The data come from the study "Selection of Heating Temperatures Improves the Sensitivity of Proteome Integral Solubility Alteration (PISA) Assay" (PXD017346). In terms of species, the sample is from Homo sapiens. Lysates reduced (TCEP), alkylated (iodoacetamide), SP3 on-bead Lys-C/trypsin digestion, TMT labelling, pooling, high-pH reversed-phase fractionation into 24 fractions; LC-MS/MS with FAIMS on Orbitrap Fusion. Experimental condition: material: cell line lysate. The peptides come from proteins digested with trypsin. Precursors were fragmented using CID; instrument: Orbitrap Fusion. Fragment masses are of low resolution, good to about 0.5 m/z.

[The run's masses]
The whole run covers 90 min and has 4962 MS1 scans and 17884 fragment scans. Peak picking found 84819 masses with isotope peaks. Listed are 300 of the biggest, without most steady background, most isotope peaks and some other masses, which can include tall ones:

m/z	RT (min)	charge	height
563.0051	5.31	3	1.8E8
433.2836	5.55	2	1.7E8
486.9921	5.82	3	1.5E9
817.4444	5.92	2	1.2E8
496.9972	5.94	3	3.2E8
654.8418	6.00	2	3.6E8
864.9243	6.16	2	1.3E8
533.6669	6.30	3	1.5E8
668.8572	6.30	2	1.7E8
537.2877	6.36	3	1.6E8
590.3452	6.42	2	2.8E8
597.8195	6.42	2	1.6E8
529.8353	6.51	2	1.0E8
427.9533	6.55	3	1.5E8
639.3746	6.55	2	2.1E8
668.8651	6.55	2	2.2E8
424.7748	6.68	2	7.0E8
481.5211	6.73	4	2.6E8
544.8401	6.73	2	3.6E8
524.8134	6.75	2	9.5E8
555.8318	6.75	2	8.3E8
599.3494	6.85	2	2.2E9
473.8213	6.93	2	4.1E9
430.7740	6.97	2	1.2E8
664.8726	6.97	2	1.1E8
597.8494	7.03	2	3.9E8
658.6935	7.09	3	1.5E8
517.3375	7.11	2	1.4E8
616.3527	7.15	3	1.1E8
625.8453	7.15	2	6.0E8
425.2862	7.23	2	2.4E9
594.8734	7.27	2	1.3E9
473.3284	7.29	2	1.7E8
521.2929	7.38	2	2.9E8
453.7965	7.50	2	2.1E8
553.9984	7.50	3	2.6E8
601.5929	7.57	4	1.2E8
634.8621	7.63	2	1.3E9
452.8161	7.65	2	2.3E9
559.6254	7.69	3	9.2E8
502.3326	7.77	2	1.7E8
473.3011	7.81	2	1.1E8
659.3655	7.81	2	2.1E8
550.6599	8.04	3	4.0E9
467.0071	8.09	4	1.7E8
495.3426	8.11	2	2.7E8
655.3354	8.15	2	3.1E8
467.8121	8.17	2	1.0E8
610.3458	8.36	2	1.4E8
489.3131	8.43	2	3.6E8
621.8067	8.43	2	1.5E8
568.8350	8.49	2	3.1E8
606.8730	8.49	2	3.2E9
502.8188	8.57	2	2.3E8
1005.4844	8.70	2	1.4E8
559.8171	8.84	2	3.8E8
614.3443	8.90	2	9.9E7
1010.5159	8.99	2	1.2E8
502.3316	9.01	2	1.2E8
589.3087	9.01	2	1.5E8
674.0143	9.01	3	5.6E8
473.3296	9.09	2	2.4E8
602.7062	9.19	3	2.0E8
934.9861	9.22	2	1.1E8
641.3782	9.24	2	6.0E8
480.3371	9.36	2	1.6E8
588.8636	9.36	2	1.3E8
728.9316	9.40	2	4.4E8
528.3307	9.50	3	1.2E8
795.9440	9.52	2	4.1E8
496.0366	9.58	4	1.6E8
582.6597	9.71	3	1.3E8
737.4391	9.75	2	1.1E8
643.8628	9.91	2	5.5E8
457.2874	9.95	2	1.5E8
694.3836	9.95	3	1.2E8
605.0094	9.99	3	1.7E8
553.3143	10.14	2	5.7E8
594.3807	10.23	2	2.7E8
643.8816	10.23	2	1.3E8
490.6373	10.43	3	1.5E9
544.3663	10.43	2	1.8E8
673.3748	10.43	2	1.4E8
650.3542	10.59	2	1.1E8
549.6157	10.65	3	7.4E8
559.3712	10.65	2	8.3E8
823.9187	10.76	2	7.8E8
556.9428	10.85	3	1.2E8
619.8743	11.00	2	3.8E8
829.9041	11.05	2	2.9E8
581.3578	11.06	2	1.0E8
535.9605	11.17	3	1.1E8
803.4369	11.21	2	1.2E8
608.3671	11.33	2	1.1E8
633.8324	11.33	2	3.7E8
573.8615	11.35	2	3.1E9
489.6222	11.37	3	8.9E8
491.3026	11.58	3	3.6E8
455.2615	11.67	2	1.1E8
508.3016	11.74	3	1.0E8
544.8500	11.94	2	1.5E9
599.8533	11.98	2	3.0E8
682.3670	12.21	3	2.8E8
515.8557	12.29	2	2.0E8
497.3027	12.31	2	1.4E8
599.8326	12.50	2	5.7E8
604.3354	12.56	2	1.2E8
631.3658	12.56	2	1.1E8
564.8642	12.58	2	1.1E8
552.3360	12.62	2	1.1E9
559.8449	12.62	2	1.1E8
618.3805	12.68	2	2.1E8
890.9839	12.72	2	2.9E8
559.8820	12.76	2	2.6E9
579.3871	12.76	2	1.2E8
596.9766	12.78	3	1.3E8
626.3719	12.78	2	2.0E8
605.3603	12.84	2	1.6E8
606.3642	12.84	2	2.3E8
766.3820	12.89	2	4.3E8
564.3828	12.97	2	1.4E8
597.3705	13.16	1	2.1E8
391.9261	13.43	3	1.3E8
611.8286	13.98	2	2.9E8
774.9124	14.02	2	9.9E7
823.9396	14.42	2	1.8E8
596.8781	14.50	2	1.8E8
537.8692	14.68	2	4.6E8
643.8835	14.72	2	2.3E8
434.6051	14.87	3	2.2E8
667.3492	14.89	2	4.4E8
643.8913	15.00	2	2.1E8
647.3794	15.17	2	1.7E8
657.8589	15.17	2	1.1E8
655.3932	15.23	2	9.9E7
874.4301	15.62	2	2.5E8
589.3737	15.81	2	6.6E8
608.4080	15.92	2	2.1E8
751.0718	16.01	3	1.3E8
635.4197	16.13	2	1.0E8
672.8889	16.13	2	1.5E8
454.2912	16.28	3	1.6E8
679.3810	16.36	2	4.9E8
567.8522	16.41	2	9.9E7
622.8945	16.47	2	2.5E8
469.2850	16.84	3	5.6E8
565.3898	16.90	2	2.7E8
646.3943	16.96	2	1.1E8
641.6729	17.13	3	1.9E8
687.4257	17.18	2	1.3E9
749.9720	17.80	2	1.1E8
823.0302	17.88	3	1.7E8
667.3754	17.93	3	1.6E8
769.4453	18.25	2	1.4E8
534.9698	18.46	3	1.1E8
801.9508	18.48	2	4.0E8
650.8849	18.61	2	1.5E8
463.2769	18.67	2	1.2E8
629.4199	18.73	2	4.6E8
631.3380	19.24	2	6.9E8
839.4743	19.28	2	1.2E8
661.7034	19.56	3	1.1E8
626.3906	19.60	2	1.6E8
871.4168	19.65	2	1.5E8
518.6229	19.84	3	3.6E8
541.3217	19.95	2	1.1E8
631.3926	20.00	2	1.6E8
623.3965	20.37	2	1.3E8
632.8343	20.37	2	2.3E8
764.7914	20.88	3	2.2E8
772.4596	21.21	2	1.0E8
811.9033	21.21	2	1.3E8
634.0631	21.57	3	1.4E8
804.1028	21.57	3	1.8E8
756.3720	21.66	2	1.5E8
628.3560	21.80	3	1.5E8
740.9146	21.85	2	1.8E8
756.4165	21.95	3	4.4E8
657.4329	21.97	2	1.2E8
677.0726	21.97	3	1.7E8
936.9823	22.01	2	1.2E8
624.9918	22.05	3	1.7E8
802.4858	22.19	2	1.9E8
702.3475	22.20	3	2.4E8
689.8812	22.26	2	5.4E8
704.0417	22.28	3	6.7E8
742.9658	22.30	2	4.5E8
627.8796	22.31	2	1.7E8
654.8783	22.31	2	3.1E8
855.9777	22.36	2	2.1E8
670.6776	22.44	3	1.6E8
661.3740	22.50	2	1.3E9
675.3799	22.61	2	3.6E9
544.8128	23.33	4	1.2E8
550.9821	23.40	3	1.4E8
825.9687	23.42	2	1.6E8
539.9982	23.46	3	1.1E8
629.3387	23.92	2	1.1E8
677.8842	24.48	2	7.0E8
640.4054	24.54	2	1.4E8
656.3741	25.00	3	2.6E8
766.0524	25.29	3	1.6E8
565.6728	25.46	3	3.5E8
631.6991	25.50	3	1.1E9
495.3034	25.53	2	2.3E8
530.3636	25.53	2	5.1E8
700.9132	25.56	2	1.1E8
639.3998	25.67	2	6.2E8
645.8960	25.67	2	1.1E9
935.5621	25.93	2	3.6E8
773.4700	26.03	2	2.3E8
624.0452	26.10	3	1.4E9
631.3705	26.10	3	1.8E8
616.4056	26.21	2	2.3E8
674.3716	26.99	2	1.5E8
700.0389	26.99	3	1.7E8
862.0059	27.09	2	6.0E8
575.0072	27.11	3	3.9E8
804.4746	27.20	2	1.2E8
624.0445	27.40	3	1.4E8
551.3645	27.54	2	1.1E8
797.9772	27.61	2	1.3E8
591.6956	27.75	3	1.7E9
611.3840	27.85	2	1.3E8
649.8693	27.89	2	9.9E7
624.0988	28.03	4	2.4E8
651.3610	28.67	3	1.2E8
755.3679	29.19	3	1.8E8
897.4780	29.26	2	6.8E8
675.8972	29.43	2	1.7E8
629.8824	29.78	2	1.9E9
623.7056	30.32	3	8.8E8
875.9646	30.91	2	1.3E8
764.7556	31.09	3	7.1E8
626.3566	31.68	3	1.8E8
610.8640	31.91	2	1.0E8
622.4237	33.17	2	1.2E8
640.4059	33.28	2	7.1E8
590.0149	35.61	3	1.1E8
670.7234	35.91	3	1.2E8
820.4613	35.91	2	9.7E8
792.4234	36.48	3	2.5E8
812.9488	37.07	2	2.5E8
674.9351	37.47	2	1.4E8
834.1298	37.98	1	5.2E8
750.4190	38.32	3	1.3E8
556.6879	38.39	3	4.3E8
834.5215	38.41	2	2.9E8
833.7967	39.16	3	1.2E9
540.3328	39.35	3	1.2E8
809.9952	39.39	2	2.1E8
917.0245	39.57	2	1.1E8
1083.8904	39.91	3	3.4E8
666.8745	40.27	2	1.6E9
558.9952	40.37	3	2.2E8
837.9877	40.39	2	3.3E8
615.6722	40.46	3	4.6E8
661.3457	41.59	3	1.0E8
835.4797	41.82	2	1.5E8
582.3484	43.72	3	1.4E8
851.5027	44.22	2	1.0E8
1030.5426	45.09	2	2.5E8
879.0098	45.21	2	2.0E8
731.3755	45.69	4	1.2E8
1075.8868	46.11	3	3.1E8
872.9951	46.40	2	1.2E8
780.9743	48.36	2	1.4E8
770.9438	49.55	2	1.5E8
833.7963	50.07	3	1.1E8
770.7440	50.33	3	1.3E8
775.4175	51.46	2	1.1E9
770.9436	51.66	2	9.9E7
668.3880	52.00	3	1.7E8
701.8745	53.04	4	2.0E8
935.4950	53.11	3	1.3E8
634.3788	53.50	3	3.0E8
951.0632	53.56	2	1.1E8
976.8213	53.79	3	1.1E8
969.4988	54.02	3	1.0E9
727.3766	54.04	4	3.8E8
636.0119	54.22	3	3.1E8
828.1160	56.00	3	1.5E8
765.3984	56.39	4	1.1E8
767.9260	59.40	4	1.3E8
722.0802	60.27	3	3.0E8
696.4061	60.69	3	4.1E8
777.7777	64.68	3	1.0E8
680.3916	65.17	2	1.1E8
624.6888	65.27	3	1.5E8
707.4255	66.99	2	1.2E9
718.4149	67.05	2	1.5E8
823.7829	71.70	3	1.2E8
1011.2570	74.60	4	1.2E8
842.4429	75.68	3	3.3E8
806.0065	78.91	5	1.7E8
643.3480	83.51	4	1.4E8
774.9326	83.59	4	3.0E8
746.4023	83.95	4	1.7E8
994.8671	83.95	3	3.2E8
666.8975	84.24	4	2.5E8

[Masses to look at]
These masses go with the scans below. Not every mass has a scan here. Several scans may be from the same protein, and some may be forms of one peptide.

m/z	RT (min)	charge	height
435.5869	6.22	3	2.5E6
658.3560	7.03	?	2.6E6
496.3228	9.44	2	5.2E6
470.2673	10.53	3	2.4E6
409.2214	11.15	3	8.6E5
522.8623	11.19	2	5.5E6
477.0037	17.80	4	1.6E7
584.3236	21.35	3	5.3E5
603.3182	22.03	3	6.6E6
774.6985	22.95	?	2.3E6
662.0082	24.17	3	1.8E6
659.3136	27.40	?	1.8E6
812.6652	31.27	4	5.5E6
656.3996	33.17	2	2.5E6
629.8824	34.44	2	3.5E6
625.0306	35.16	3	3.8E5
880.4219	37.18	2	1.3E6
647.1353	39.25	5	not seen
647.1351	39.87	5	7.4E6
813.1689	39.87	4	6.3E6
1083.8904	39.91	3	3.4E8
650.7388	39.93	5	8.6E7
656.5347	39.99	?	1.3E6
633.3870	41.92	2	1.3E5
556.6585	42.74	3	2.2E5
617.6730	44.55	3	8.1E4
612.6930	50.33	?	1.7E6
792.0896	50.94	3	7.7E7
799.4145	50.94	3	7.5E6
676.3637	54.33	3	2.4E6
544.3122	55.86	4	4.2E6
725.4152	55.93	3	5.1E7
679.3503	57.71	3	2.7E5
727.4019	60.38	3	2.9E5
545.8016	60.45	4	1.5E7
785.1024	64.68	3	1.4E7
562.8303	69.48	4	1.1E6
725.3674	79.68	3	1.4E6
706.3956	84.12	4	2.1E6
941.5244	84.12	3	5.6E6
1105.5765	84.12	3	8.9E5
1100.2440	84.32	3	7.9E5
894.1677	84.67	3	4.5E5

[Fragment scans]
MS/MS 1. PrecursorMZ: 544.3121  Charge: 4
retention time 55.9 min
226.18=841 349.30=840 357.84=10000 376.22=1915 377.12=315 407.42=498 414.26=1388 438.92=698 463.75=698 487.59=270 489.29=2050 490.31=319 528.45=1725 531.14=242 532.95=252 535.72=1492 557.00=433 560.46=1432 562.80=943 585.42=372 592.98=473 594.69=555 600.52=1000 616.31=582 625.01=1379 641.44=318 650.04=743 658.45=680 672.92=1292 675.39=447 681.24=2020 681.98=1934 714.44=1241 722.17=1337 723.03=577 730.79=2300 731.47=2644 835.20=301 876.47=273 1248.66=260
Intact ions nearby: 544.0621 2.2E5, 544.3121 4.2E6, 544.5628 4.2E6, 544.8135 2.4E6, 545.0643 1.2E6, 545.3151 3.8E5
Best match: (tmt)-ALPFW(diox)NEEIVPQIK(tmt)
ID confidence: high, 90%
Could also be: none found
From: Phosphoglycerate mutase 1 (PGAM1, P18669) (or a close relative)
Explained peaks:
376.22  y1
489.29  y2
714.44  y4
357.84  y4^2+
407.42  y5^2+
463.75  y6^2+
528.45  y7^2+
592.98  y8^2+
650.04  y9^2+
414.26  b2
658.45  b4
876.47  b5
560.46  b7^2+
1248.66  b8
625.01  b8^2+
681.24  b9^2+
730.79  b10^2+
377.12  y1 M+1
490.31  y2 M+1

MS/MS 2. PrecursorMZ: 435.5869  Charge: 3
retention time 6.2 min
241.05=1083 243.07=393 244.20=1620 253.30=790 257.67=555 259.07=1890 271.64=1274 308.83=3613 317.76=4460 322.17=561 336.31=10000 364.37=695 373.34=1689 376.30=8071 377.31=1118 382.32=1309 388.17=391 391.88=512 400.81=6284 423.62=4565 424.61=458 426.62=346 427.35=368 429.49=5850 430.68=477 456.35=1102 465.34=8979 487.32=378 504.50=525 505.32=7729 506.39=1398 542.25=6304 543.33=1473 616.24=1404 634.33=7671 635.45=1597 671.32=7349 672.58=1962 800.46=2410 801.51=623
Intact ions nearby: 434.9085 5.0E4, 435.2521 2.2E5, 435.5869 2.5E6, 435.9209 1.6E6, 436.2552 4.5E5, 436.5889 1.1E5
Best match: (tmt)-AQIEEEK(tmt)
ID confidence: moderate, 65%
Could also be: (tmt)-AQLEEEK(tmt) [very low, 30%]
Leucine and isoleucine cannot be told apart here.
From: N-alpha-acetyltransferase 15, NatA auxiliary subunit (NAA15, Q9BXJ9) (or a close relative)
Explained peaks for the first candidate:
376.30  y1
505.32  y2
253.30  y2^2+
634.33  y3
317.76  y3^2+
382.32  y4^2+
542.25  b3
271.64  b3^2+
671.32  b4
336.31  b4^2+
800.46  b5
400.81  b5^2+
465.34  b6^2+
487.32  y2-H2O
373.34  y4-H2O^2+
391.88  b5-H2O^2+
456.35  b6-H2O^2+
377.31  y1 M+1
506.39  y2 M+1
543.33  b3 M+1
635.45  y3 M+1
801.51  b5 M+1

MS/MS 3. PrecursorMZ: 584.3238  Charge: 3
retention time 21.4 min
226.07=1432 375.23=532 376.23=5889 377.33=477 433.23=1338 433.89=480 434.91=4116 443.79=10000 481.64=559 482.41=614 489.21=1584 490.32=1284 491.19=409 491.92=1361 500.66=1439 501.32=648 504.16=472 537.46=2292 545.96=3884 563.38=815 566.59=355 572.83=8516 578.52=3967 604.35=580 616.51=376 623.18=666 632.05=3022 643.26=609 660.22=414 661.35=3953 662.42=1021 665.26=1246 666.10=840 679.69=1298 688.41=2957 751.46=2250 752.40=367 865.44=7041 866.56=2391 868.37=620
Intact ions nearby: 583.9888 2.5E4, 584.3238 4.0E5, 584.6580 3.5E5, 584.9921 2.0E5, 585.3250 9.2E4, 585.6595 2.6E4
Best match: (tmt)-NFLM(ox)NPQN(deam)GLK(tmt)
ID confidence: very high, 98%
Could also be: none found
From: Ubiquitin-like domain-containing CTD phosphatase 1 (UBLCP1, Q8WVY7)
Explained peaks:
376.23  y1
489.21  y2
661.35  y4
443.79  y6^2+
500.66  y7^2+
604.35  b3
751.46  b4
865.44  b5
433.23  b5^2+
481.64  b6^2+
545.96  b7^2+
632.05  b9^2+
688.41  b10^2+
643.26  y4-H2O
578.52  prec-H2O^3+
377.33  y1 M+1
662.42  y4 M+1
752.40  b4 M+1
866.56  b5 M+1

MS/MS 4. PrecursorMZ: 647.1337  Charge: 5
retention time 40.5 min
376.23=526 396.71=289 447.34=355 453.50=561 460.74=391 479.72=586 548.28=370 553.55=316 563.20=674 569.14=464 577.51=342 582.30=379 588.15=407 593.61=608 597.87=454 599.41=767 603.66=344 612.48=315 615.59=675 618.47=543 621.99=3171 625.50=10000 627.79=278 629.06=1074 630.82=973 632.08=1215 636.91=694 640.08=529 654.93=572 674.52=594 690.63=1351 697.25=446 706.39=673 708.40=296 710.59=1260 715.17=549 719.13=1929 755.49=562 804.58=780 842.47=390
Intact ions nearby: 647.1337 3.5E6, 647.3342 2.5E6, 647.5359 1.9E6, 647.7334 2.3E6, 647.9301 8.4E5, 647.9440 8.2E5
Best match: (tmt)-HTGPGILSMANAGPNT(-h2o)NGSQFFIC(cam)TAK(tmt)
ID confidence: very low, 20%
Could also be: (tmt)-HTGPGILSMANAGPNTNGS(-h2o)QFFIC(cam)TAK(tmt) [very low, 15%]
Too few site-determining ions to place the modification firmly.
From: Peptidyl-prolyl cis-trans isomerase A (PPIA, P62937), if the peptide is right
Explained peaks for the first candidate:
376.23  y1
447.34  y2
548.28  y3
708.40  y4
690.63  b12^2+
719.13  b13^2+

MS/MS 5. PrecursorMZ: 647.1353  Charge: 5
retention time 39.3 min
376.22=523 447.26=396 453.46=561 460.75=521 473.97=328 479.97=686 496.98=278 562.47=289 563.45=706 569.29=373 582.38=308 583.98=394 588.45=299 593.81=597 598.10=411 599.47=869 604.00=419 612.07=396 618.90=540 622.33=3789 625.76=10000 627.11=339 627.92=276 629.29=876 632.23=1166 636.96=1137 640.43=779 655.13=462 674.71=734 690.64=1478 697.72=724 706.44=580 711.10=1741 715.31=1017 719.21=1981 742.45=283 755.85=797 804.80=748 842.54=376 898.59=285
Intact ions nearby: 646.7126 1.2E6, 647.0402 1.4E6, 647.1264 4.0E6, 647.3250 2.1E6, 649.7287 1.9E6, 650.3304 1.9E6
Best match: (tmt)-HTGPGILSMANAGPNTNGSQFFIC(cam)T(-h2o)AK(tmt)
ID confidence: very low, 25%
Could also be: (tmt)-HTGPGILSMANAGPNTNGS(-h2o)QFFIC(cam)TAK(tmt) [very low, 10%]; (tmt)-HTGPGILSMANAGPNT(-h2o)NGSQFFIC(cam)TAK(tmt) [very low, 5%]
Too few site-determining ions to place the modification firmly.
From: Peptidyl-prolyl cis-trans isomerase A (PPIA, P62937), if the peptide is right
Explained peaks for the first candidate:
376.22  y1
447.26  y2
898.59  y14^2+
622.33  b4
719.21  b13^2+
690.64  b12^2+ or y4

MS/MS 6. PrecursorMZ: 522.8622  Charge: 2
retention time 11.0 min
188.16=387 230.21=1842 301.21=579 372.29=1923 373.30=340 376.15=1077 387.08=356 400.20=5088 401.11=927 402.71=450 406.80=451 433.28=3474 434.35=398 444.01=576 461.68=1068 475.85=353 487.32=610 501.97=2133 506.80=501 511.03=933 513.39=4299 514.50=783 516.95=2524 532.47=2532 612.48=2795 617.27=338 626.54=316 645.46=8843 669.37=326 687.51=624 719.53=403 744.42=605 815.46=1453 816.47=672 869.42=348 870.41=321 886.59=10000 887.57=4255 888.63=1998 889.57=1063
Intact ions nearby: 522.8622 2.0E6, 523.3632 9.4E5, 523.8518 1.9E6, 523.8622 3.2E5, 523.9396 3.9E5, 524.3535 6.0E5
Best match: no confident match

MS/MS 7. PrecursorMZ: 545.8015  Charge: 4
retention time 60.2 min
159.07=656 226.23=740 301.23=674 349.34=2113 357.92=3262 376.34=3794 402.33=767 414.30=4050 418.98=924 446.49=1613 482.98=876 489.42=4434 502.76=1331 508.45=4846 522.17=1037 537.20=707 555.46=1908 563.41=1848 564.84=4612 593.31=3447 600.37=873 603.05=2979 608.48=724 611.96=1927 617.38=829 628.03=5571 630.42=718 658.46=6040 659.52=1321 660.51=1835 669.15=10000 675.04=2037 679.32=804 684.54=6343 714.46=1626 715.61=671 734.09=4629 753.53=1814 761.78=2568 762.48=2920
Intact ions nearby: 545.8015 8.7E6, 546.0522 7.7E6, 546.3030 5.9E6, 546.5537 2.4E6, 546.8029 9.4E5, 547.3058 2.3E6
Compared with scan 1, this peptide measures about 5.96 Da heavier. Recurring here: that scan's b2, b4, y1, y2, y4 and y4^2+. Shifted by that mass, divided by the ion's charge: that scan's b7^2+ to 563.41, b8^2+ to 628.03, b9^2+ to 684.54, b10^2+ to 734.09.
Best match: (tmt)-ALPFWNEEIVPQIK(tmt) + a calcium ion in place of two protons (+37.947 Da) (site open)
ID confidence: high, 90%
Could also be: none found
From: Phosphoglycerate mutase 1 (PGAM1, P18669) (or a close relative)
Explained peaks:
376.34  y1
489.42  y2
617.38  y3
714.46  y4
357.92  y4^2+
611.96  y8^2+
669.15  y9^2+
761.78  y10^2+
301.23  b1
414.30  b2
658.46  b4
563.41  b7^2+
628.03  b8^2+
684.54  b9^2+
734.09  b10^2+
600.37  y3-NH3
603.05  y8-H2O^2+
630.42  a4
159.07  imm. W
659.52  b4 M+1
715.61  y4 M+1

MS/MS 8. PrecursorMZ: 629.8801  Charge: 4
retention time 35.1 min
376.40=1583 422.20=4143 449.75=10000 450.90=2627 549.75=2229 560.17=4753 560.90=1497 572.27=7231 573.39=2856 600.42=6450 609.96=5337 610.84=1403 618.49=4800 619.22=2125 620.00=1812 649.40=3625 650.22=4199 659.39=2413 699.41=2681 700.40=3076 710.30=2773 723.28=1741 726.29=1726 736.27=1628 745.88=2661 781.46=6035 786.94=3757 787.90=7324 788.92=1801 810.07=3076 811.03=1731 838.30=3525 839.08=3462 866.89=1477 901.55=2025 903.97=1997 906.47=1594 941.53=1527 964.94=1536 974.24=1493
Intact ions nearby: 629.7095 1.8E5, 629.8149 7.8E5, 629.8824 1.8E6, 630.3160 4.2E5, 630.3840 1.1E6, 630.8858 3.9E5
Best match: (tmt)-NTRLEIYVVTAEGLRPVK(tmt)
ID confidence: very high, 99%
Could also be: none found
From: DNA damage-binding protein 1 (DDB1, Q16531)
Explained peaks:
376.40  y1
572.27  y3
600.42  y9^2+
650.22  y10^2+
699.41  y11^2+
781.46  y12^2+
422.20  b5^2+
609.96  b8^2+
659.39  b9^2+
745.88  b11^2+
810.07  b12^2+

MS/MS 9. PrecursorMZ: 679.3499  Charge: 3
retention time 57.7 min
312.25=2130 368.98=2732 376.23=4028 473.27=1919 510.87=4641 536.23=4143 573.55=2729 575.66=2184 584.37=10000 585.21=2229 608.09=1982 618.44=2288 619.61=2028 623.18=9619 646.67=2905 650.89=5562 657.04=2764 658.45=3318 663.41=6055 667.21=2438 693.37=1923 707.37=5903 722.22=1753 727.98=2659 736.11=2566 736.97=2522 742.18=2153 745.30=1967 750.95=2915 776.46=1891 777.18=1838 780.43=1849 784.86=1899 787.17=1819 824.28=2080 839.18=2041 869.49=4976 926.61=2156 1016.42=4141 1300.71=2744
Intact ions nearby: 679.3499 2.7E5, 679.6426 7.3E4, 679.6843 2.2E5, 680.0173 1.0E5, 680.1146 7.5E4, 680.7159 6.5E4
Best match: ALYDTFSAFGNILSC(cam)K(tmt)
ID confidence: very high, 99%
Could also be: none found
From: Polyadenylate-binding protein 1 (PABPC1, P11940) (or a close relative)
Explained peaks:
376.23  y1
536.23  y2
623.18  y3
312.25  y3^2+
368.98  y4^2+
510.87  y7^2+
584.37  y8^2+
663.41  y10^2+
787.17  y12^2+
926.61  y14^2+
869.49  b8
1016.42  b9
1300.71  b12
650.89  b12^2+
707.37  b13^2+
750.95  b14^2+
727.98  y11-H2O^2+
693.37  b6-H2O
780.43  b7-H2O

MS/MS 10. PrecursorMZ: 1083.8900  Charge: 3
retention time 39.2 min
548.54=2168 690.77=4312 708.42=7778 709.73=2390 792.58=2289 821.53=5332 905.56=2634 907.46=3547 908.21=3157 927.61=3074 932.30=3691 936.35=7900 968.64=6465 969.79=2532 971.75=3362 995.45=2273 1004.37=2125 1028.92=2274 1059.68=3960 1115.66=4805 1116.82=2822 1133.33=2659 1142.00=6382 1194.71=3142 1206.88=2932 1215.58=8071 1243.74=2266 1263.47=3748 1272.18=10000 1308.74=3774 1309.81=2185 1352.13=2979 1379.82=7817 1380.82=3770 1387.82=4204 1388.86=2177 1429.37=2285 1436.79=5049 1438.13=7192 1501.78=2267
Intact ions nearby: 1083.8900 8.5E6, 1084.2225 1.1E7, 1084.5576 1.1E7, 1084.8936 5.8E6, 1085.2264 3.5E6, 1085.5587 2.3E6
Best match: (tmt)-HTGPGILSMANAGPNTNGSQFFIC(cam)TAK(tmt)
ID confidence: very high, 99%
Could also be: none found
From: Peptidyl-prolyl cis-trans isomerase A (PPIA, P62937)
Explained peaks:
548.54  y3
708.42  y4
821.53  y5
968.64  y6
1115.66  y7
1243.74  y8
1387.82  y10
1501.78  y11
907.46  y14^2+
936.35  y15^2+
971.75  y16^2+
1028.92  y17^2+
792.58  b6
905.56  b7
1194.71  b10
1308.74  b11
1379.82  b12
1436.79  b13
932.30  b17^2+
1004.37  b19^2+
1142.00  b21^2+
1215.58  b22^2+
1352.13  b24^2+
1438.13  b26^2+
995.45  b19-H2O^2+ or b19-NH3^2+
969.79  y6 M+1
1116.82  y7 M+1
1309.81  b11 M+1
1380.82  b12 M+1
1388.86  y10 M+1

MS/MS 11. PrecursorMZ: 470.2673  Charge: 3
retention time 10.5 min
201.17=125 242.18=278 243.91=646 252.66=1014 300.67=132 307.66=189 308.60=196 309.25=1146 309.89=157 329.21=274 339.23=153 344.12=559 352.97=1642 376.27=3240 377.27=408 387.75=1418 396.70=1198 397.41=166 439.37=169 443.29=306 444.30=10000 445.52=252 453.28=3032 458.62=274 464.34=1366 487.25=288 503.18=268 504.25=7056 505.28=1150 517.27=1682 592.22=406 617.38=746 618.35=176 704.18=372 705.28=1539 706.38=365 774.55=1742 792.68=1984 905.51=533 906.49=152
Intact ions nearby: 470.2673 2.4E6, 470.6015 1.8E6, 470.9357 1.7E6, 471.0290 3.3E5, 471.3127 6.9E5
Best match: (tmt)-DSC(cam)ISLQK(tmt)
ID confidence: very high, 99%
Could also be: none found
From: Calcium-binding and coiled-coil domain-containing protein 2 (CALCOCO2, Q13137)
Explained peaks:
376.27  y1
504.25  y2
252.66  y2^2+
617.38  y3
309.25  y3^2+
592.22  b3
705.28  b4
396.70  b5^2+
905.51  b6
453.28  b6^2+
517.27  b7^2+
487.25  y2-NH3
387.75  b5-H2O^2+
444.30  b6-H2O^2+
352.97  y4^2+ or b4^2+
464.34  prec-H2O^3+
377.27  y1 M+1
505.28  y2 M+1
618.35  y3 M+1
706.38  b4 M+1
906.49  b6 M+1

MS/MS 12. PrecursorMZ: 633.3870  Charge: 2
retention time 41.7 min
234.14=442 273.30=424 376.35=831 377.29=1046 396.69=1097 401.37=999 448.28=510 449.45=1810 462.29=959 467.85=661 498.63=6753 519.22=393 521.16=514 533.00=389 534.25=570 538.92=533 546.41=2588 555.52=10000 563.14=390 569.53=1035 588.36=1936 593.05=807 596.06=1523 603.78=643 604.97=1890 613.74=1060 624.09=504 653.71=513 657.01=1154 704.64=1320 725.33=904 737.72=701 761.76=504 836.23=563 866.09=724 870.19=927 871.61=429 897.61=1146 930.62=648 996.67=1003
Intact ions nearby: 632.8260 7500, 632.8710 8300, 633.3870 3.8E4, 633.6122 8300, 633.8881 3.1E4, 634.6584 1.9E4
Best match: no reliable match

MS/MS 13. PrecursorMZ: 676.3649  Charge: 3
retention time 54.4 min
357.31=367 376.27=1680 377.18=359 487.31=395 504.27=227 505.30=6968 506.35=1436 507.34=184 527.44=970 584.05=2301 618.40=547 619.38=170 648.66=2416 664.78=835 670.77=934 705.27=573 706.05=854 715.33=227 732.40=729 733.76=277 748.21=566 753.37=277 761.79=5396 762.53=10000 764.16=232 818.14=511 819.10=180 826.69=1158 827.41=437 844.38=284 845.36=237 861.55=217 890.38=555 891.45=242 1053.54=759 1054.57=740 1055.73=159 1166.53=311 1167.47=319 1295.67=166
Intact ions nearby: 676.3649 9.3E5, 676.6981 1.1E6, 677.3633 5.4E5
Best match: (tmt)-LSEMEAYLENIEK(tmt)
ID confidence: very high, 99%
Could also be: none found
From: U3 small nucleolar ribonucleoprotein protein MPP10 (MPHOSPH10, O00566)
Explained peaks:
376.27  y1
505.30  y2
618.40  y3
732.40  y4
861.55  y5
890.38  b6
1053.54  b7
527.44  b7^2+
1166.53  b8
584.05  b8^2+
1295.67  b9
648.66  b9^2+
705.27  b10^2+
761.79  b11^2+
826.69  b12^2+
487.31  y2-H2O
715.33  y4-NH3
844.38  y5-NH3
670.77  prec-H2O^3+
377.18  y1 M+1
506.35  y2 M+1
619.38  y3 M+1
891.45  b6 M+1

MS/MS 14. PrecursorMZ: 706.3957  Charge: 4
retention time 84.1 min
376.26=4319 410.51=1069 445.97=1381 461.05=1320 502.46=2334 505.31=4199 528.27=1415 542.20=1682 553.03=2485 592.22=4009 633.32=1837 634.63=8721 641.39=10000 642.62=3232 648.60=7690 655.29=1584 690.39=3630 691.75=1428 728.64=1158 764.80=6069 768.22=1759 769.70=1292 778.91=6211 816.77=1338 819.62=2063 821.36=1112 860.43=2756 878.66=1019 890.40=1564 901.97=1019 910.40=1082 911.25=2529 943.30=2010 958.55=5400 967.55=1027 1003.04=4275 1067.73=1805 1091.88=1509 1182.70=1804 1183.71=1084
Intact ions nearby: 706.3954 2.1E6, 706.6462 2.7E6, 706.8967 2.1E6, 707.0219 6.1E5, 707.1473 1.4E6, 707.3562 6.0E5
Best match: (tmt)-QGLLPSLEDLLFYTIAEGQEK(tmt)
ID confidence: very high, 99%
Could also be: none found
From: Glutaminase kidney isoform, mitochondrial (GLS, O94925)
Explained peaks:
376.26  y1
505.31  y2
633.32  y3
690.39  y4
410.51  y5^2+
890.40  y6
445.97  y6^2+
502.46  y7^2+
553.03  y8^2+
634.63  y9^2+
764.80  y11^2+
821.36  y12^2+
878.66  y13^2+
943.30  y14^2+
1091.88  y17^2+
528.27  b3
641.39  b4
1182.70  b9
648.60  b10^2+
778.91  b12^2+
860.43  b13^2+
910.40  b14^2+
1003.04  b16^2+
1183.71  b9 M+1

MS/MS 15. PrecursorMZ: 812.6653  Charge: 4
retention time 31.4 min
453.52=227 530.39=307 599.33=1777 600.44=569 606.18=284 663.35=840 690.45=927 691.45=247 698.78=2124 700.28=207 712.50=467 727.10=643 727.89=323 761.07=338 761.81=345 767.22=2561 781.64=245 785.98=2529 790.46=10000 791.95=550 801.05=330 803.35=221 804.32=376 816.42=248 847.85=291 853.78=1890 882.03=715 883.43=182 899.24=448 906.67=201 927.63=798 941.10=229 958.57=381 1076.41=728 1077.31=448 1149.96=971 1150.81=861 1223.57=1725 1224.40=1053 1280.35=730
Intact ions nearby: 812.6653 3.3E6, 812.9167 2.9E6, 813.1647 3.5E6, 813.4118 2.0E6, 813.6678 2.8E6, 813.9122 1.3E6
Best match: (tmt)-HTGPGILSM(ox)ANAGPNTNGSQFFIC(cam)T(-h2o)AK(tmt)
ID confidence: very low, 35%
Could also be: none found
From: Peptidyl-prolyl cis-trans isomerase A (PPIA, P62937), if the peptide is right
Explained peaks:
530.39  y3
690.45  y4
803.35  y5
453.52  b7^2+
698.78  b12^2+
727.10  b13^2+
1149.96  b21^2+
1223.57  b22^2+
767.22  b14-NH3^2+
691.45  y4 M+1

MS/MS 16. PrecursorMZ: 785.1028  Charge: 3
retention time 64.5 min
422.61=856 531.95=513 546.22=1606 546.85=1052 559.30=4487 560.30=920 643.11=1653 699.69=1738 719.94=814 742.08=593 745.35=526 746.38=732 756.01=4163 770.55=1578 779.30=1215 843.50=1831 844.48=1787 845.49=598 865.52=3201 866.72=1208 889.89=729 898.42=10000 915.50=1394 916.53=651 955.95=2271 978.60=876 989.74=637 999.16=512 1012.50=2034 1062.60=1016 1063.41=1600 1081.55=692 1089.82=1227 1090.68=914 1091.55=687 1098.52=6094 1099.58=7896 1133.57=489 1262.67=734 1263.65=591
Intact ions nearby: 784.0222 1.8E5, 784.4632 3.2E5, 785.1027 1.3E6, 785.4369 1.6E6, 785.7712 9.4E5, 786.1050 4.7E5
Best match: unknown

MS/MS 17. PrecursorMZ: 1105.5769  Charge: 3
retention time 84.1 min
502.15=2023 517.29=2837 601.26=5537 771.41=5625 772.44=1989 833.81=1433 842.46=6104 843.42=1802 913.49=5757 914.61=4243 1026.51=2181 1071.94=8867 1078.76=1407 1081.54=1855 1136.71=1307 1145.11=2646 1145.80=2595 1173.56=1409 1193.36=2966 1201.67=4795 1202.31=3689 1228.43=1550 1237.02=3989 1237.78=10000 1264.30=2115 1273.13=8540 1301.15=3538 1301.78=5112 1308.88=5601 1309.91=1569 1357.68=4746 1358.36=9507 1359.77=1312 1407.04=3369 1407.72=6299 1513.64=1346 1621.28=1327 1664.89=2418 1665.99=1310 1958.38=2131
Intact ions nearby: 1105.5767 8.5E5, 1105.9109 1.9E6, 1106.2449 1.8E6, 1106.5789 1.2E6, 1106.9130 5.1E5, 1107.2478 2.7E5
Best match: (tmt)-ASEPGLAQLLVDQIYENAM(ox)IAAGLVDDPR
ID confidence: high, 90%
Could also be: none found
From: Heat shock protein 75 kDa, mitochondrial (TRAP1, Q12931)
Explained peaks:
502.15  y4
601.26  y5
771.41  y7
842.46  y8
913.49  y9
1026.51  y10
1173.56  y11
517.29  b3
1308.88  b11
1664.89  b14
1071.94  b18^2+
1145.11  b19^2+
1201.67  b20^2+
1237.02  b21^2+
1273.13  b22^2+
1301.15  b23^2+
1357.68  b24^2+
1407.72  b25^2+
1078.76  b9-H2O
1228.43  b21-H2O^2+
772.44  y7 M+1
843.42  y8 M+1
1309.91  b11 M+1
1665.99  b14 M+1

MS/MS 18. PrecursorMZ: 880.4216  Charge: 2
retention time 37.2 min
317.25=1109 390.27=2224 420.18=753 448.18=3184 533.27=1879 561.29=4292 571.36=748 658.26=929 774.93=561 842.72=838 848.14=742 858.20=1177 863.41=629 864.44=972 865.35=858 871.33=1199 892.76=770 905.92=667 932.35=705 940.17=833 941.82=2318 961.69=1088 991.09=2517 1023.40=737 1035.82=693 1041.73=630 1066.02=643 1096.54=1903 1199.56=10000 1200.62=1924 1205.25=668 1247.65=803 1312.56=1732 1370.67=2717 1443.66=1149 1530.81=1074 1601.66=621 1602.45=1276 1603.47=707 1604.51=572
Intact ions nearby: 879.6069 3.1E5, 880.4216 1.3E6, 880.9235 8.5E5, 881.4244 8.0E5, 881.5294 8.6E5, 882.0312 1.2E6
Best match: (tmt)-SMIPSFMTMDQSR
ID confidence: very high, 99%
Could also be: none found
From: Gamma-tubulin complex component 3 (TUBGCP3, Q96CW5)
Explained peaks:
390.27  y3
1199.56  y10
1312.56  y11
1443.66  y12
317.25  b1
448.18  b2
561.29  b3
658.26  b4
1023.40  b7
1370.67  b10
420.18  a2
533.27  a3
864.44  a6
1096.54  a8
871.33  prec-H2O^2+
1200.62  y10 M+1

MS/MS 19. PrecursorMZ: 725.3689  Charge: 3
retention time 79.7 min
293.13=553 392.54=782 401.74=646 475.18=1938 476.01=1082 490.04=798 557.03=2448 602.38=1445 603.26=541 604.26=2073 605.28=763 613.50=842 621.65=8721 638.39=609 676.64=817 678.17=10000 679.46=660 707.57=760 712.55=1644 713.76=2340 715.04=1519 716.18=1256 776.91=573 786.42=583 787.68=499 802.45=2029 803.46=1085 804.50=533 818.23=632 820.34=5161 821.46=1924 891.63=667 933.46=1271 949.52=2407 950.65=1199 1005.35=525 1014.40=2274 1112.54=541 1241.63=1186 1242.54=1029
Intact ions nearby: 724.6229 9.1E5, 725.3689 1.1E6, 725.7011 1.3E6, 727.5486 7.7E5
Best match: (tmt)-NNQFNQDELALMEK(tmt) with a sodium ion in place of a proton (+21.982 Da) (unlocalised)
ID confidence: low, 40%
Could also be: none found
From: Tumor necrosis factor alpha-induced protein 8 (TNFAIP8, O95379), if the peptide is right
Explained peaks:
820.34  y5
933.46  y6
1112.54  b7
557.03  b7^2+
1241.63  b8
621.65  b8^2+
678.17  b9^2+
713.76  b10^2+
802.45  y5-H2O
803.46  y5-H2O M+1
821.46  y5 M+1
1242.54  b8 M+1

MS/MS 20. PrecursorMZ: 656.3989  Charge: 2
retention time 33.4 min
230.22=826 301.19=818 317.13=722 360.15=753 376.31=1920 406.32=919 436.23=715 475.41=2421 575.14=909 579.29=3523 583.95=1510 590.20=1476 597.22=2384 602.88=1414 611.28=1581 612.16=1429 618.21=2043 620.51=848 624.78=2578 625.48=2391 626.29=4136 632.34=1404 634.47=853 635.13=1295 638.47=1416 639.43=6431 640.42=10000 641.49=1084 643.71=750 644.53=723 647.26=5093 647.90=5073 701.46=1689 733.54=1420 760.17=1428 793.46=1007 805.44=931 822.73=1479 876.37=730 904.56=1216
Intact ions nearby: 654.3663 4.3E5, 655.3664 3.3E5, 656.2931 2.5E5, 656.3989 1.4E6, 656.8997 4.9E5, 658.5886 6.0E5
Best match: not identified

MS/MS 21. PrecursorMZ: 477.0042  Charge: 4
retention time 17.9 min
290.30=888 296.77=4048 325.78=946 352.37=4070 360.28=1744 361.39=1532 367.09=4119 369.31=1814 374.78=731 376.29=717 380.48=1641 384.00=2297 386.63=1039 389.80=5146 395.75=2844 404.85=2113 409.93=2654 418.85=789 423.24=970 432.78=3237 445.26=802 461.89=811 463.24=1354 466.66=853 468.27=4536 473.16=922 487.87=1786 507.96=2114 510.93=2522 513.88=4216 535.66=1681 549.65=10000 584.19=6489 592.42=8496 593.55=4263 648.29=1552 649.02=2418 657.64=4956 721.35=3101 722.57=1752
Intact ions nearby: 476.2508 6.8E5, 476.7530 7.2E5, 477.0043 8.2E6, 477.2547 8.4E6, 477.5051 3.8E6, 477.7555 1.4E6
Best match: (tmt)-HPDASVNFSEFS(-h2o)K(tmt)
ID confidence: low, 50%
Could also be: (tmt)-HPDASVNFSE(-h2o)FSK(tmt) [very low, 20%]; (tmt)-HPDASVNFS(-h2o)EFSK(tmt) [very low, 10%]
Too few site-determining ions to place the modification firmly.
From: High mobility group protein B1 (HMGB1, P09429), if the peptide is right
Explained peaks for the first candidate:
376.29  y1
445.26  y2
592.42  y3
296.77  y3^2+
721.35  y4
404.85  y5^2+
535.66  y7^2+
367.09  b1
290.30  b3^2+
325.78  b4^2+
369.31  b5^2+
418.85  b6^2+
549.65  b8^2+
657.64  b10^2+
593.55  y3 M+1

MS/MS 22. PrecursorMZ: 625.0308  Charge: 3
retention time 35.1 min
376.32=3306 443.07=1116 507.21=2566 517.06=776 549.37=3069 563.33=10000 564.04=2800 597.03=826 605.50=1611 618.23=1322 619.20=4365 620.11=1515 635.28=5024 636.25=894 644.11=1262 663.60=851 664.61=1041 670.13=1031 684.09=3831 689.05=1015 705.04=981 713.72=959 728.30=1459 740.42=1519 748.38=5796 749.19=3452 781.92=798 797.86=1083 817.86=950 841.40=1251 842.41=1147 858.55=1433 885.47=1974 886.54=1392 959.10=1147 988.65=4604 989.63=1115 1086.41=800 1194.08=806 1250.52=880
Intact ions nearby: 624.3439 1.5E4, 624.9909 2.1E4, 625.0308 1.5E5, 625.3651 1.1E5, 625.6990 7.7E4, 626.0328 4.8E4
Best match: (tmt)-LQEQIFHLQMK(tmt)
ID confidence: very high, 99%
Could also be: none found
From: E3 ubiquitin-protein ligase Jade-2 (JADE2, Q9NQC1)
Explained peaks:
376.32  y1
507.21  y2
635.28  y3
748.38  y4
885.47  y5
443.07  y5^2+
517.06  y6^2+
728.30  b4
841.40  b5
563.33  b7^2+
684.09  b9^2+
618.23  y3-NH3
740.42  b10-H2O^2+
619.20  prec-H2O^3+
636.25  y3 M+1
749.19  y4 M+1
886.54  y5 M+1

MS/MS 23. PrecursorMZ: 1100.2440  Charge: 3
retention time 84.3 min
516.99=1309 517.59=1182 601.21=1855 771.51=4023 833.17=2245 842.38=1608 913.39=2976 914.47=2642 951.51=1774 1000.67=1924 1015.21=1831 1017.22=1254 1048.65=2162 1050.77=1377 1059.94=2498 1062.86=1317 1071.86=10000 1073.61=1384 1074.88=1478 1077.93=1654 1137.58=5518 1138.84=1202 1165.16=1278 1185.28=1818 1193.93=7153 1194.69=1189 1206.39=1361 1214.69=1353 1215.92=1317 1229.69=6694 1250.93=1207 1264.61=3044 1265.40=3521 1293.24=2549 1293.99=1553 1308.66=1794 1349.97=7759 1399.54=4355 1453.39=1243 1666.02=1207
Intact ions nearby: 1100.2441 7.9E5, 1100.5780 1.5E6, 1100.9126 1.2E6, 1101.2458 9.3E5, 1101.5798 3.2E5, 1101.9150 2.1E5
Relative to scan 17, this peptide measures about 16.00 Da lighter. Recurring here: that scan's b11, b18^2+, y5, y7, y8 and y9. Moved by the same mass, divided by the ion's charge: that scan's b19^2+ to 1137.58, b20^2+ to 1193.93, b23^2+ to 1293.24, b24^2+ to 1349.97, b25^2+ to 1399.54.
Best match: (tmt)-ASEPGLAQLLVDQIYENAMIAAGLVDDPR
ID confidence: low, 60%
Could also be: none found
From: Heat shock protein 75 kDa, mitochondrial (TRAP1, Q12931), if the peptide is right
Explained peaks:
601.21  y5
771.51  y7
842.38  y8
913.39  y9
1308.66  b11
833.17  b14^2+
1071.86  b18^2+
1137.58  b19^2+
1193.93  b20^2+
1264.61  b22^2+
1293.24  b23^2+
1349.97  b24^2+
1399.54  b25^2+

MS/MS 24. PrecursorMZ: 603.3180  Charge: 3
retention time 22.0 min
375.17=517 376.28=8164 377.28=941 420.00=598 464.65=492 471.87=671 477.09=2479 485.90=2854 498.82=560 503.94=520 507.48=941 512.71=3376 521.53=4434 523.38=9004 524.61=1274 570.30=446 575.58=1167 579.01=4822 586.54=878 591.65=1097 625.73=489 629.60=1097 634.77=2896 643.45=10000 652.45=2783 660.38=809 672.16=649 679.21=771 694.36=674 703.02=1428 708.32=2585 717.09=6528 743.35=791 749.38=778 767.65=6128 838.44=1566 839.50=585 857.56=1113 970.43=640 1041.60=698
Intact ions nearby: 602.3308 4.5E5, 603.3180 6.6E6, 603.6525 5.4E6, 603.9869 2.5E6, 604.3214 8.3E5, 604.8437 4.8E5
Best match: TGREDIANLADEFK(tmt)
ID confidence: very high, 99%
Could also be: none found
From: Aconitate hydratase, mitochondrial (ACO2, Q99798)
Explained peaks:
376.28  y1
523.38  y2
652.45  y3
838.44  y5
743.35  b7
857.56  b8
970.43  b9
485.90  b9^2+
1041.60  b10
521.53  b10^2+
579.01  b11^2+
643.45  b12^2+
717.09  b13^2+
749.38  y4-H2O
708.32  b13-NH3^2+ or b13-H2O^2+
377.28  y1 M+1

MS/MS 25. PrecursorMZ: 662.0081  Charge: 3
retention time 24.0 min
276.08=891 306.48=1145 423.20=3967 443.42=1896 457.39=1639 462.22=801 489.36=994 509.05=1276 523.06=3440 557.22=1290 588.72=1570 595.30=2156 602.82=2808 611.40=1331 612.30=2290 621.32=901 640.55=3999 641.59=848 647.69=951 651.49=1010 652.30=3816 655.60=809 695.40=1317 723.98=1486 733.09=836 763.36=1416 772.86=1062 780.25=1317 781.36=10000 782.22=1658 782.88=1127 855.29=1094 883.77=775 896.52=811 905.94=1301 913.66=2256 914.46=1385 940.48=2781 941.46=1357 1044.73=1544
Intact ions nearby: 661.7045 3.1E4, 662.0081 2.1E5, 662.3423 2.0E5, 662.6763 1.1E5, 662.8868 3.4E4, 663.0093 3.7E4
Best match: (tmt)-RIIPGFMC(cam)QGGDFTR
ID confidence: very high, 99%
Could also be: none found
From: Peptidyl-prolyl cis-trans isomerase A (PPIA, P62937) (or a close relative)
Explained peaks:
276.08  y2
423.20  y3
595.30  y5
652.30  y6
780.25  y7
940.48  y8
612.30  b3
913.66  b6
457.39  b6^2+
1044.73  b7
523.06  b7^2+
602.82  b8^2+
695.40  b10^2+
723.98  b11^2+
781.36  b12^2+
855.29  b13^2+
905.94  b14^2+
896.52  b6-NH3 or b14-H2O^2+
914.46  b6 M+1
941.46  y8 M+1

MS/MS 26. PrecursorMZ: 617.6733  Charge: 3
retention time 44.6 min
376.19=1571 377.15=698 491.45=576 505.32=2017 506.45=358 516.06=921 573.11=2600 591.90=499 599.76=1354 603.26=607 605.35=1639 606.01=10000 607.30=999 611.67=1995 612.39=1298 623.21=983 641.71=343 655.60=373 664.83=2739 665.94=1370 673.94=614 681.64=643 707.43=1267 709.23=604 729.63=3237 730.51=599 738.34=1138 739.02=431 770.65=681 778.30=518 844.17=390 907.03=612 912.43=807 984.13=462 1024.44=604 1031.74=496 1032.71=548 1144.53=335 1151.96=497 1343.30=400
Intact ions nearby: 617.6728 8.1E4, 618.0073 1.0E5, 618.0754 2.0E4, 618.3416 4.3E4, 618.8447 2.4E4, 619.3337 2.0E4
Best match: (tmt)-WISDWNLTTEK(tmt)
ID confidence: very high, 99%
Could also be: none found
From: Eukaryotic translation initiation factor 3 subunit M (EIF3M, Q7L2H7)
Explained peaks:
376.19  y1
505.32  y2
606.01  y3
707.43  y4
516.06  b6^2+
1144.53  b7
573.11  b7^2+
623.21  b8^2+
673.94  b9^2+
738.34  b10^2+
664.83  b9-H2O^2+
729.63  b10-H2O^2+
611.67  prec-H2O^3+
506.45  y2 M+1

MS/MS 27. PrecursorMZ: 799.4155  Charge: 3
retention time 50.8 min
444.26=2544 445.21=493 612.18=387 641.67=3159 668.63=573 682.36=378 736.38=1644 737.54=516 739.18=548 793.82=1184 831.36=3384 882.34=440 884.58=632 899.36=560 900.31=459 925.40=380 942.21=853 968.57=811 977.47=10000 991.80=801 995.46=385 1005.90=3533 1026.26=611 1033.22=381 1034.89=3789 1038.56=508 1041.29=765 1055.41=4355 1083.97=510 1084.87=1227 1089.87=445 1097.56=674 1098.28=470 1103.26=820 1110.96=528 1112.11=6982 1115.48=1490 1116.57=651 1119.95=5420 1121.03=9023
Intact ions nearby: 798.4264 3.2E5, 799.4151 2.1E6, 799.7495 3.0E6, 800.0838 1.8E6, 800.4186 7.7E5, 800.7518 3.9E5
Best match: none found

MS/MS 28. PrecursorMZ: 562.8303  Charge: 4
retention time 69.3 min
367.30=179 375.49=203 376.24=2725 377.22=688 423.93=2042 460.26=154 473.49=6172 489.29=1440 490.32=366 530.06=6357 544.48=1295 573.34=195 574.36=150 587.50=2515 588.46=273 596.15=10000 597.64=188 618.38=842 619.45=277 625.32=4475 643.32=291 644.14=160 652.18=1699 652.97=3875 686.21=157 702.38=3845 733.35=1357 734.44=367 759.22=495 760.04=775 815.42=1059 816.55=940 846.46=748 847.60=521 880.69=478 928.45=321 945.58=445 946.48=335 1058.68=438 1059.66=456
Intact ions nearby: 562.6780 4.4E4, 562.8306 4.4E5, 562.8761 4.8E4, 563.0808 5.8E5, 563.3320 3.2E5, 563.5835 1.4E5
Best match: (tmt)-YDPGALVIPFSGALELK(tmt)
ID confidence: very high, 99%
Could also be: none found
From: Obg-like ATPase 1 (OLA1, Q9NTK5)
Explained peaks:
376.24  y1
489.29  y2
618.38  y3
596.15  y9^2+
702.38  y11^2+
733.35  b5
846.46  b6
423.93  b6^2+
945.58  b7
1058.68  b8
530.06  b8^2+
880.69  b15^2+
652.18  b10^2+ or y10^2+
377.22  y1 M+1
619.45  y3 M+1
734.44  b5 M+1
847.60  b6 M+1

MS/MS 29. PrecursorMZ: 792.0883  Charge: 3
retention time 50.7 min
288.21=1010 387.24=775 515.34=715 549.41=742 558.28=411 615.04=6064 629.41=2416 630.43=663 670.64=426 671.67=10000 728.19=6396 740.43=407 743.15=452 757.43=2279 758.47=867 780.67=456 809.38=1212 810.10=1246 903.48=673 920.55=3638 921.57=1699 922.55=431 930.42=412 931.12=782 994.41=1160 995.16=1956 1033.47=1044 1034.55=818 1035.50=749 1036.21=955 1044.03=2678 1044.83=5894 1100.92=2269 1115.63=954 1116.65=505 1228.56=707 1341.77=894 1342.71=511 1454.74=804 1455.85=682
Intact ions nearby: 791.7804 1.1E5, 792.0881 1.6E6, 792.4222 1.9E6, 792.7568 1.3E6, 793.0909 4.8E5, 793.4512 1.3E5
Best match: (tmt)-VDYEYSELLLYQNQVLR
ID confidence: very high, 99%
Could also be: none found
From: N-alpha-acetyltransferase 15, NatA auxiliary subunit (NAA15, Q9BXJ9)
Explained peaks:
288.21  y2
387.24  y3
515.34  y4
629.41  y5
757.43  y6
920.55  y7
1033.47  y8
1115.63  b7
558.28  b7^2+
1228.56  b8
615.04  b8^2+
1341.77  b9
671.67  b9^2+
1454.74  b10
728.19  b10^2+
809.38  b11^2+
930.42  b13^2+
994.41  b14^2+
1044.03  b15^2+
1100.92  b16^2+
740.43  y6-NH3
903.48  y7-NH3
758.47  y6 M+1
921.57  y7 M+1
1034.55  y8 M+1
1116.65  b7 M+1
1342.71  b9 M+1
1455.85  b10 M+1

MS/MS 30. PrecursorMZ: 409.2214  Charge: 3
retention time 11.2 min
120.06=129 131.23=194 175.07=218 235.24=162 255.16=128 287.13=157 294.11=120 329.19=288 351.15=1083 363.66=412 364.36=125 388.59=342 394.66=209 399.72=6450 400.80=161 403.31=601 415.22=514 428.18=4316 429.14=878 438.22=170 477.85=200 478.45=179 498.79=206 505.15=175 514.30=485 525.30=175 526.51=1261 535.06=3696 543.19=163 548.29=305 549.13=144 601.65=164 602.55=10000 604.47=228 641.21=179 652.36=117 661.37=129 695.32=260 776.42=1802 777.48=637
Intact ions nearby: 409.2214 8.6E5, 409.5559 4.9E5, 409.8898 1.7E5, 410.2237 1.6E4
Best match: (tmt)-GQVFDVGPR + a sodium ion in place of a proton (+21.982 Da) (site open)
ID confidence: high, 90%
Could also be: none found
From: Mitogen-activated protein kinase 1 (MAPK1, P28482)
Explained peaks:
175.07  y1
329.19  y3
428.18  y4
415.22  b2
514.30  b3
661.37  b4
399.72  b5^2+
477.85  b7^2+
526.51  b8^2+
548.29  y5-NH3
695.32  y6-NH3
403.31  prec-H2O^3+
429.14  y4 M+1
549.13  y5-NH3 M+1

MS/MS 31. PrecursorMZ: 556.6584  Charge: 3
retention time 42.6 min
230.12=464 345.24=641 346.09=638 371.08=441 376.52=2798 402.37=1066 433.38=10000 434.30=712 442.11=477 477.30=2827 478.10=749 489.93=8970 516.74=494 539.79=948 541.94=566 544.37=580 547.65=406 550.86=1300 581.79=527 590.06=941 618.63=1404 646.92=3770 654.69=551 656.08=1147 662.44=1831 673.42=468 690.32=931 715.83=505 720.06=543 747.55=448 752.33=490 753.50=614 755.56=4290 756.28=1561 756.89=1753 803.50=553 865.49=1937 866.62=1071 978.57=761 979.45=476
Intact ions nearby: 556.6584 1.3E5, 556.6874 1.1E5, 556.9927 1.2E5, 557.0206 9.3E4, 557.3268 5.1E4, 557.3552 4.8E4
Best match: (tmt)-DLQEVIELTK(tmt) with a sodium ion in place of a proton (+21.982 Da); the site is not settled
ID confidence: high, 90%
Could also be: none found
From: Survival of motor neuron-related-splicing factor 30 (SMNDC1, O75940)
Explained peaks:
376.52  y1
477.30  y2
541.94  y7^2+
662.44  y9^2+
345.24  b1
539.79  b7^2+
646.92  b9^2+
550.86  prec-H2O^3+
478.10  y2 M+1

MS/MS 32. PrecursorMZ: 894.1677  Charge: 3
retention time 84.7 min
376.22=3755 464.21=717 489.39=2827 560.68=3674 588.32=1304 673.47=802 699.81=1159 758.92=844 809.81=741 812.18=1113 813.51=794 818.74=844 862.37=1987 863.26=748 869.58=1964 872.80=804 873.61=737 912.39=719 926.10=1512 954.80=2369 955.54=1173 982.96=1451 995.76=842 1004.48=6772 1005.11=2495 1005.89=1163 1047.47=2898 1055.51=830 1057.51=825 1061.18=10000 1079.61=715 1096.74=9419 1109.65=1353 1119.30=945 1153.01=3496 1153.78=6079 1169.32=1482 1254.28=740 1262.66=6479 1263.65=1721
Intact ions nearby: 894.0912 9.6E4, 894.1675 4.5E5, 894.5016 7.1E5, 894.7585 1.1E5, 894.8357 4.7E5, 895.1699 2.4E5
Best match: (tmt)-DVESVMNSVVSLLLILEPDK(tmt) plus a sodium ion in place of a proton (+21.982 Da), site not determined
ID confidence: low, 40%
Could also be: none found
From: Eukaryotic translation initiation factor 3 subunit M (EIF3M, Q7L2H7), if the peptide is right
Explained peaks:
376.22  y1
588.32  y3
1119.30  y18^2+
912.39  b6
699.81  b11^2+
869.58  b14^2+
926.10  b15^2+
982.96  b16^2+
1047.47  b17^2+
1153.01  b19^2+

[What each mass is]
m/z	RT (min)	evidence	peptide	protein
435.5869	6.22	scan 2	(tmt)-AQIEEEK(tmt) (I or L uncertain)	NAA15 (or a close relative)
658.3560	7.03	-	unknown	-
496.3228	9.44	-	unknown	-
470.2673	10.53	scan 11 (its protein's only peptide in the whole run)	(tmt)-DSC(cam)ISLQK(tmt)	CALCOCO2 (rests on one peptide)
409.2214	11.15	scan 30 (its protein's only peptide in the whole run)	(tmt)-GQVFDVGPR and a sodium ion in place of a proton (+21.982 Da), position not fixed by the fragments	MAPK1 (rests on one peptide)
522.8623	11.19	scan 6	unknown	-
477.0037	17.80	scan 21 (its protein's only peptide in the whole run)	(tmt)-HPDASVNFSEFS(-h2o)K(tmt) (uncertain)	HMGB1, if the peptide is right (rests on one peptide)
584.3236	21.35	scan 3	(tmt)-NFLM(ox)NPQN(deam)GLK(tmt)	UBLCP1
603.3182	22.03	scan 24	TGREDIANLADEFK(tmt)	ACO2
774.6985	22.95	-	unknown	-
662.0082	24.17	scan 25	(tmt)-RIIPGFMC(cam)QGGDFTR	PPIA (or a close relative)
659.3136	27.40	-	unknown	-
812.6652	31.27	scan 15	(tmt)-HTGPGILSM(ox)ANAGPNTNGSQFFIC(cam)T(-h2o)AK(tmt) (only a guess)	PPIA, if the peptide is right
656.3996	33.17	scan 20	unknown	-
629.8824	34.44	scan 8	(tmt)-NTRLEIYVVTAEGLRPVK(tmt)	DDB1
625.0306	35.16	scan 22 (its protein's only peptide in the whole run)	(tmt)-LQEQIFHLQMK(tmt)	JADE2 (rests on one peptide)
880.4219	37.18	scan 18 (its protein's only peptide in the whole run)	(tmt)-SMIPSFMTMDQSR	TUBGCP3 (rests on one peptide)
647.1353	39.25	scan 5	(tmt)-HTGPGILSMANAGPNTNGSQFFIC(cam)T(-h2o)AK(tmt) (only a guess)	PPIA, if the peptide is right
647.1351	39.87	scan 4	(tmt)-HTGPGILSMANAGPNT(-h2o)NGSQFFIC(cam)TAK(tmt) (only a guess)	PPIA, if the peptide is right
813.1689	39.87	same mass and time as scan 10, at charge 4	(tmt)-HTGPGILSMANAGPNTNGSQFFIC(cam)TAK(tmt)	PPIA
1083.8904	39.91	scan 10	(tmt)-HTGPGILSMANAGPNTNGSQFFIC(cam)TAK(tmt)	PPIA
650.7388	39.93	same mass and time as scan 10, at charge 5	(tmt)-HTGPGILSMANAGPNTNGSQFFIC(cam)TAK(tmt)	PPIA
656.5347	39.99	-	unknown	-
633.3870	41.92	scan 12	unknown	-
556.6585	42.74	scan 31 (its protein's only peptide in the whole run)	(tmt)-DLQEVIELTK(tmt) and a sodium ion in place of a proton (+21.982 Da), position not fixed by the fragments	SMNDC1 (rests on one peptide)
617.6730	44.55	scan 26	(tmt)-WISDWNLTTEK(tmt)	EIF3M
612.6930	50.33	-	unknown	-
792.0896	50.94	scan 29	(tmt)-VDYEYSELLLYQNQVLR	NAA15
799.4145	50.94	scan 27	unknown	-
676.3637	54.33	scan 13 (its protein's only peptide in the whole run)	(tmt)-LSEMEAYLENIEK(tmt)	MPHOSPH10 (rests on one peptide)
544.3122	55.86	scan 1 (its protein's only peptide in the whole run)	(tmt)-ALPFW(diox)NEEIVPQIK(tmt)	PGAM1 (or a close relative) (rests on one peptide)
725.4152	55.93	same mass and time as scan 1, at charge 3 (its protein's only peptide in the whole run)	(tmt)-ALPFW(diox)NEEIVPQIK(tmt)	PGAM1 (or a close relative) (rests on one peptide)
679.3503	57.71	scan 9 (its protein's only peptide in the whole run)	ALYDTFSAFGNILSC(cam)K(tmt)	PABPC1 (or a close relative) (rests on one peptide)
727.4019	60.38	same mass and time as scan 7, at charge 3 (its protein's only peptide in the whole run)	(tmt)-ALPFWNEEIVPQIK(tmt), carrying a calcium ion in place of two protons (+37.947 Da) at an undetermined site	PGAM1 (or a close relative) (rests on one peptide)
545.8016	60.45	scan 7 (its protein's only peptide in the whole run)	(tmt)-ALPFWNEEIVPQIK(tmt) with a calcium ion in place of two protons (+37.947 Da) (unlocalised)	PGAM1 (or a close relative) (rests on one peptide)
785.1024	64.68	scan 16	unknown	-
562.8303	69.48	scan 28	(tmt)-YDPGALVIPFSGALELK(tmt)	OLA1
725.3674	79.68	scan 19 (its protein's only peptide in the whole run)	(tmt)-NNQFNQDELALMEK(tmt) and a sodium ion in place of a proton (+21.982 Da), position not fixed by the fragments (only a guess)	TNFAIP8, if the peptide is right (rests on one peptide)
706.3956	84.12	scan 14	(tmt)-QGLLPSLEDLLFYTIAEGQEK(tmt)	GLS
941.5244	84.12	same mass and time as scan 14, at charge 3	(tmt)-QGLLPSLEDLLFYTIAEGQEK(tmt)	GLS
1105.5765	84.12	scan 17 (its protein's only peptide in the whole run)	(tmt)-ASEPGLAQLLVDQIYENAM(ox)IAAGLVDDPR	TRAP1 (rests on one peptide)
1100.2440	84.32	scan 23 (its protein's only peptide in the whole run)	(tmt)-ASEPGLAQLLVDQIYENAMIAAGLVDDPR (uncertain)	TRAP1, if the peptide is right (rests on one peptide)
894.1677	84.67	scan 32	(tmt)-DVESVMNSVVSLLLILEPDK(tmt) and a sodium ion in place of a proton (+21.982 Da), position not fixed by the fragments (only a guess)	EIF3M, if the peptide is right

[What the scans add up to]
- Scans 2 and 29: 2 peptides of N-alpha-acetyltransferase 15, NatA auxiliary subunit (NAA15, Q9BXJ9). These scans cover residues 185-201 and 606-612 of its 866 residues. 1 of the peptides could also come from a close relative.
- Scans 10 and 25: 2 peptides of Peptidyl-prolyl cis-trans isomerase A (PPIA, P62937). These scans cover residues 55-69 and 92-118 of its 165 residues. 1 of the peptides could also come from a close relative. Scans 4, 5 and 15 may belong here too.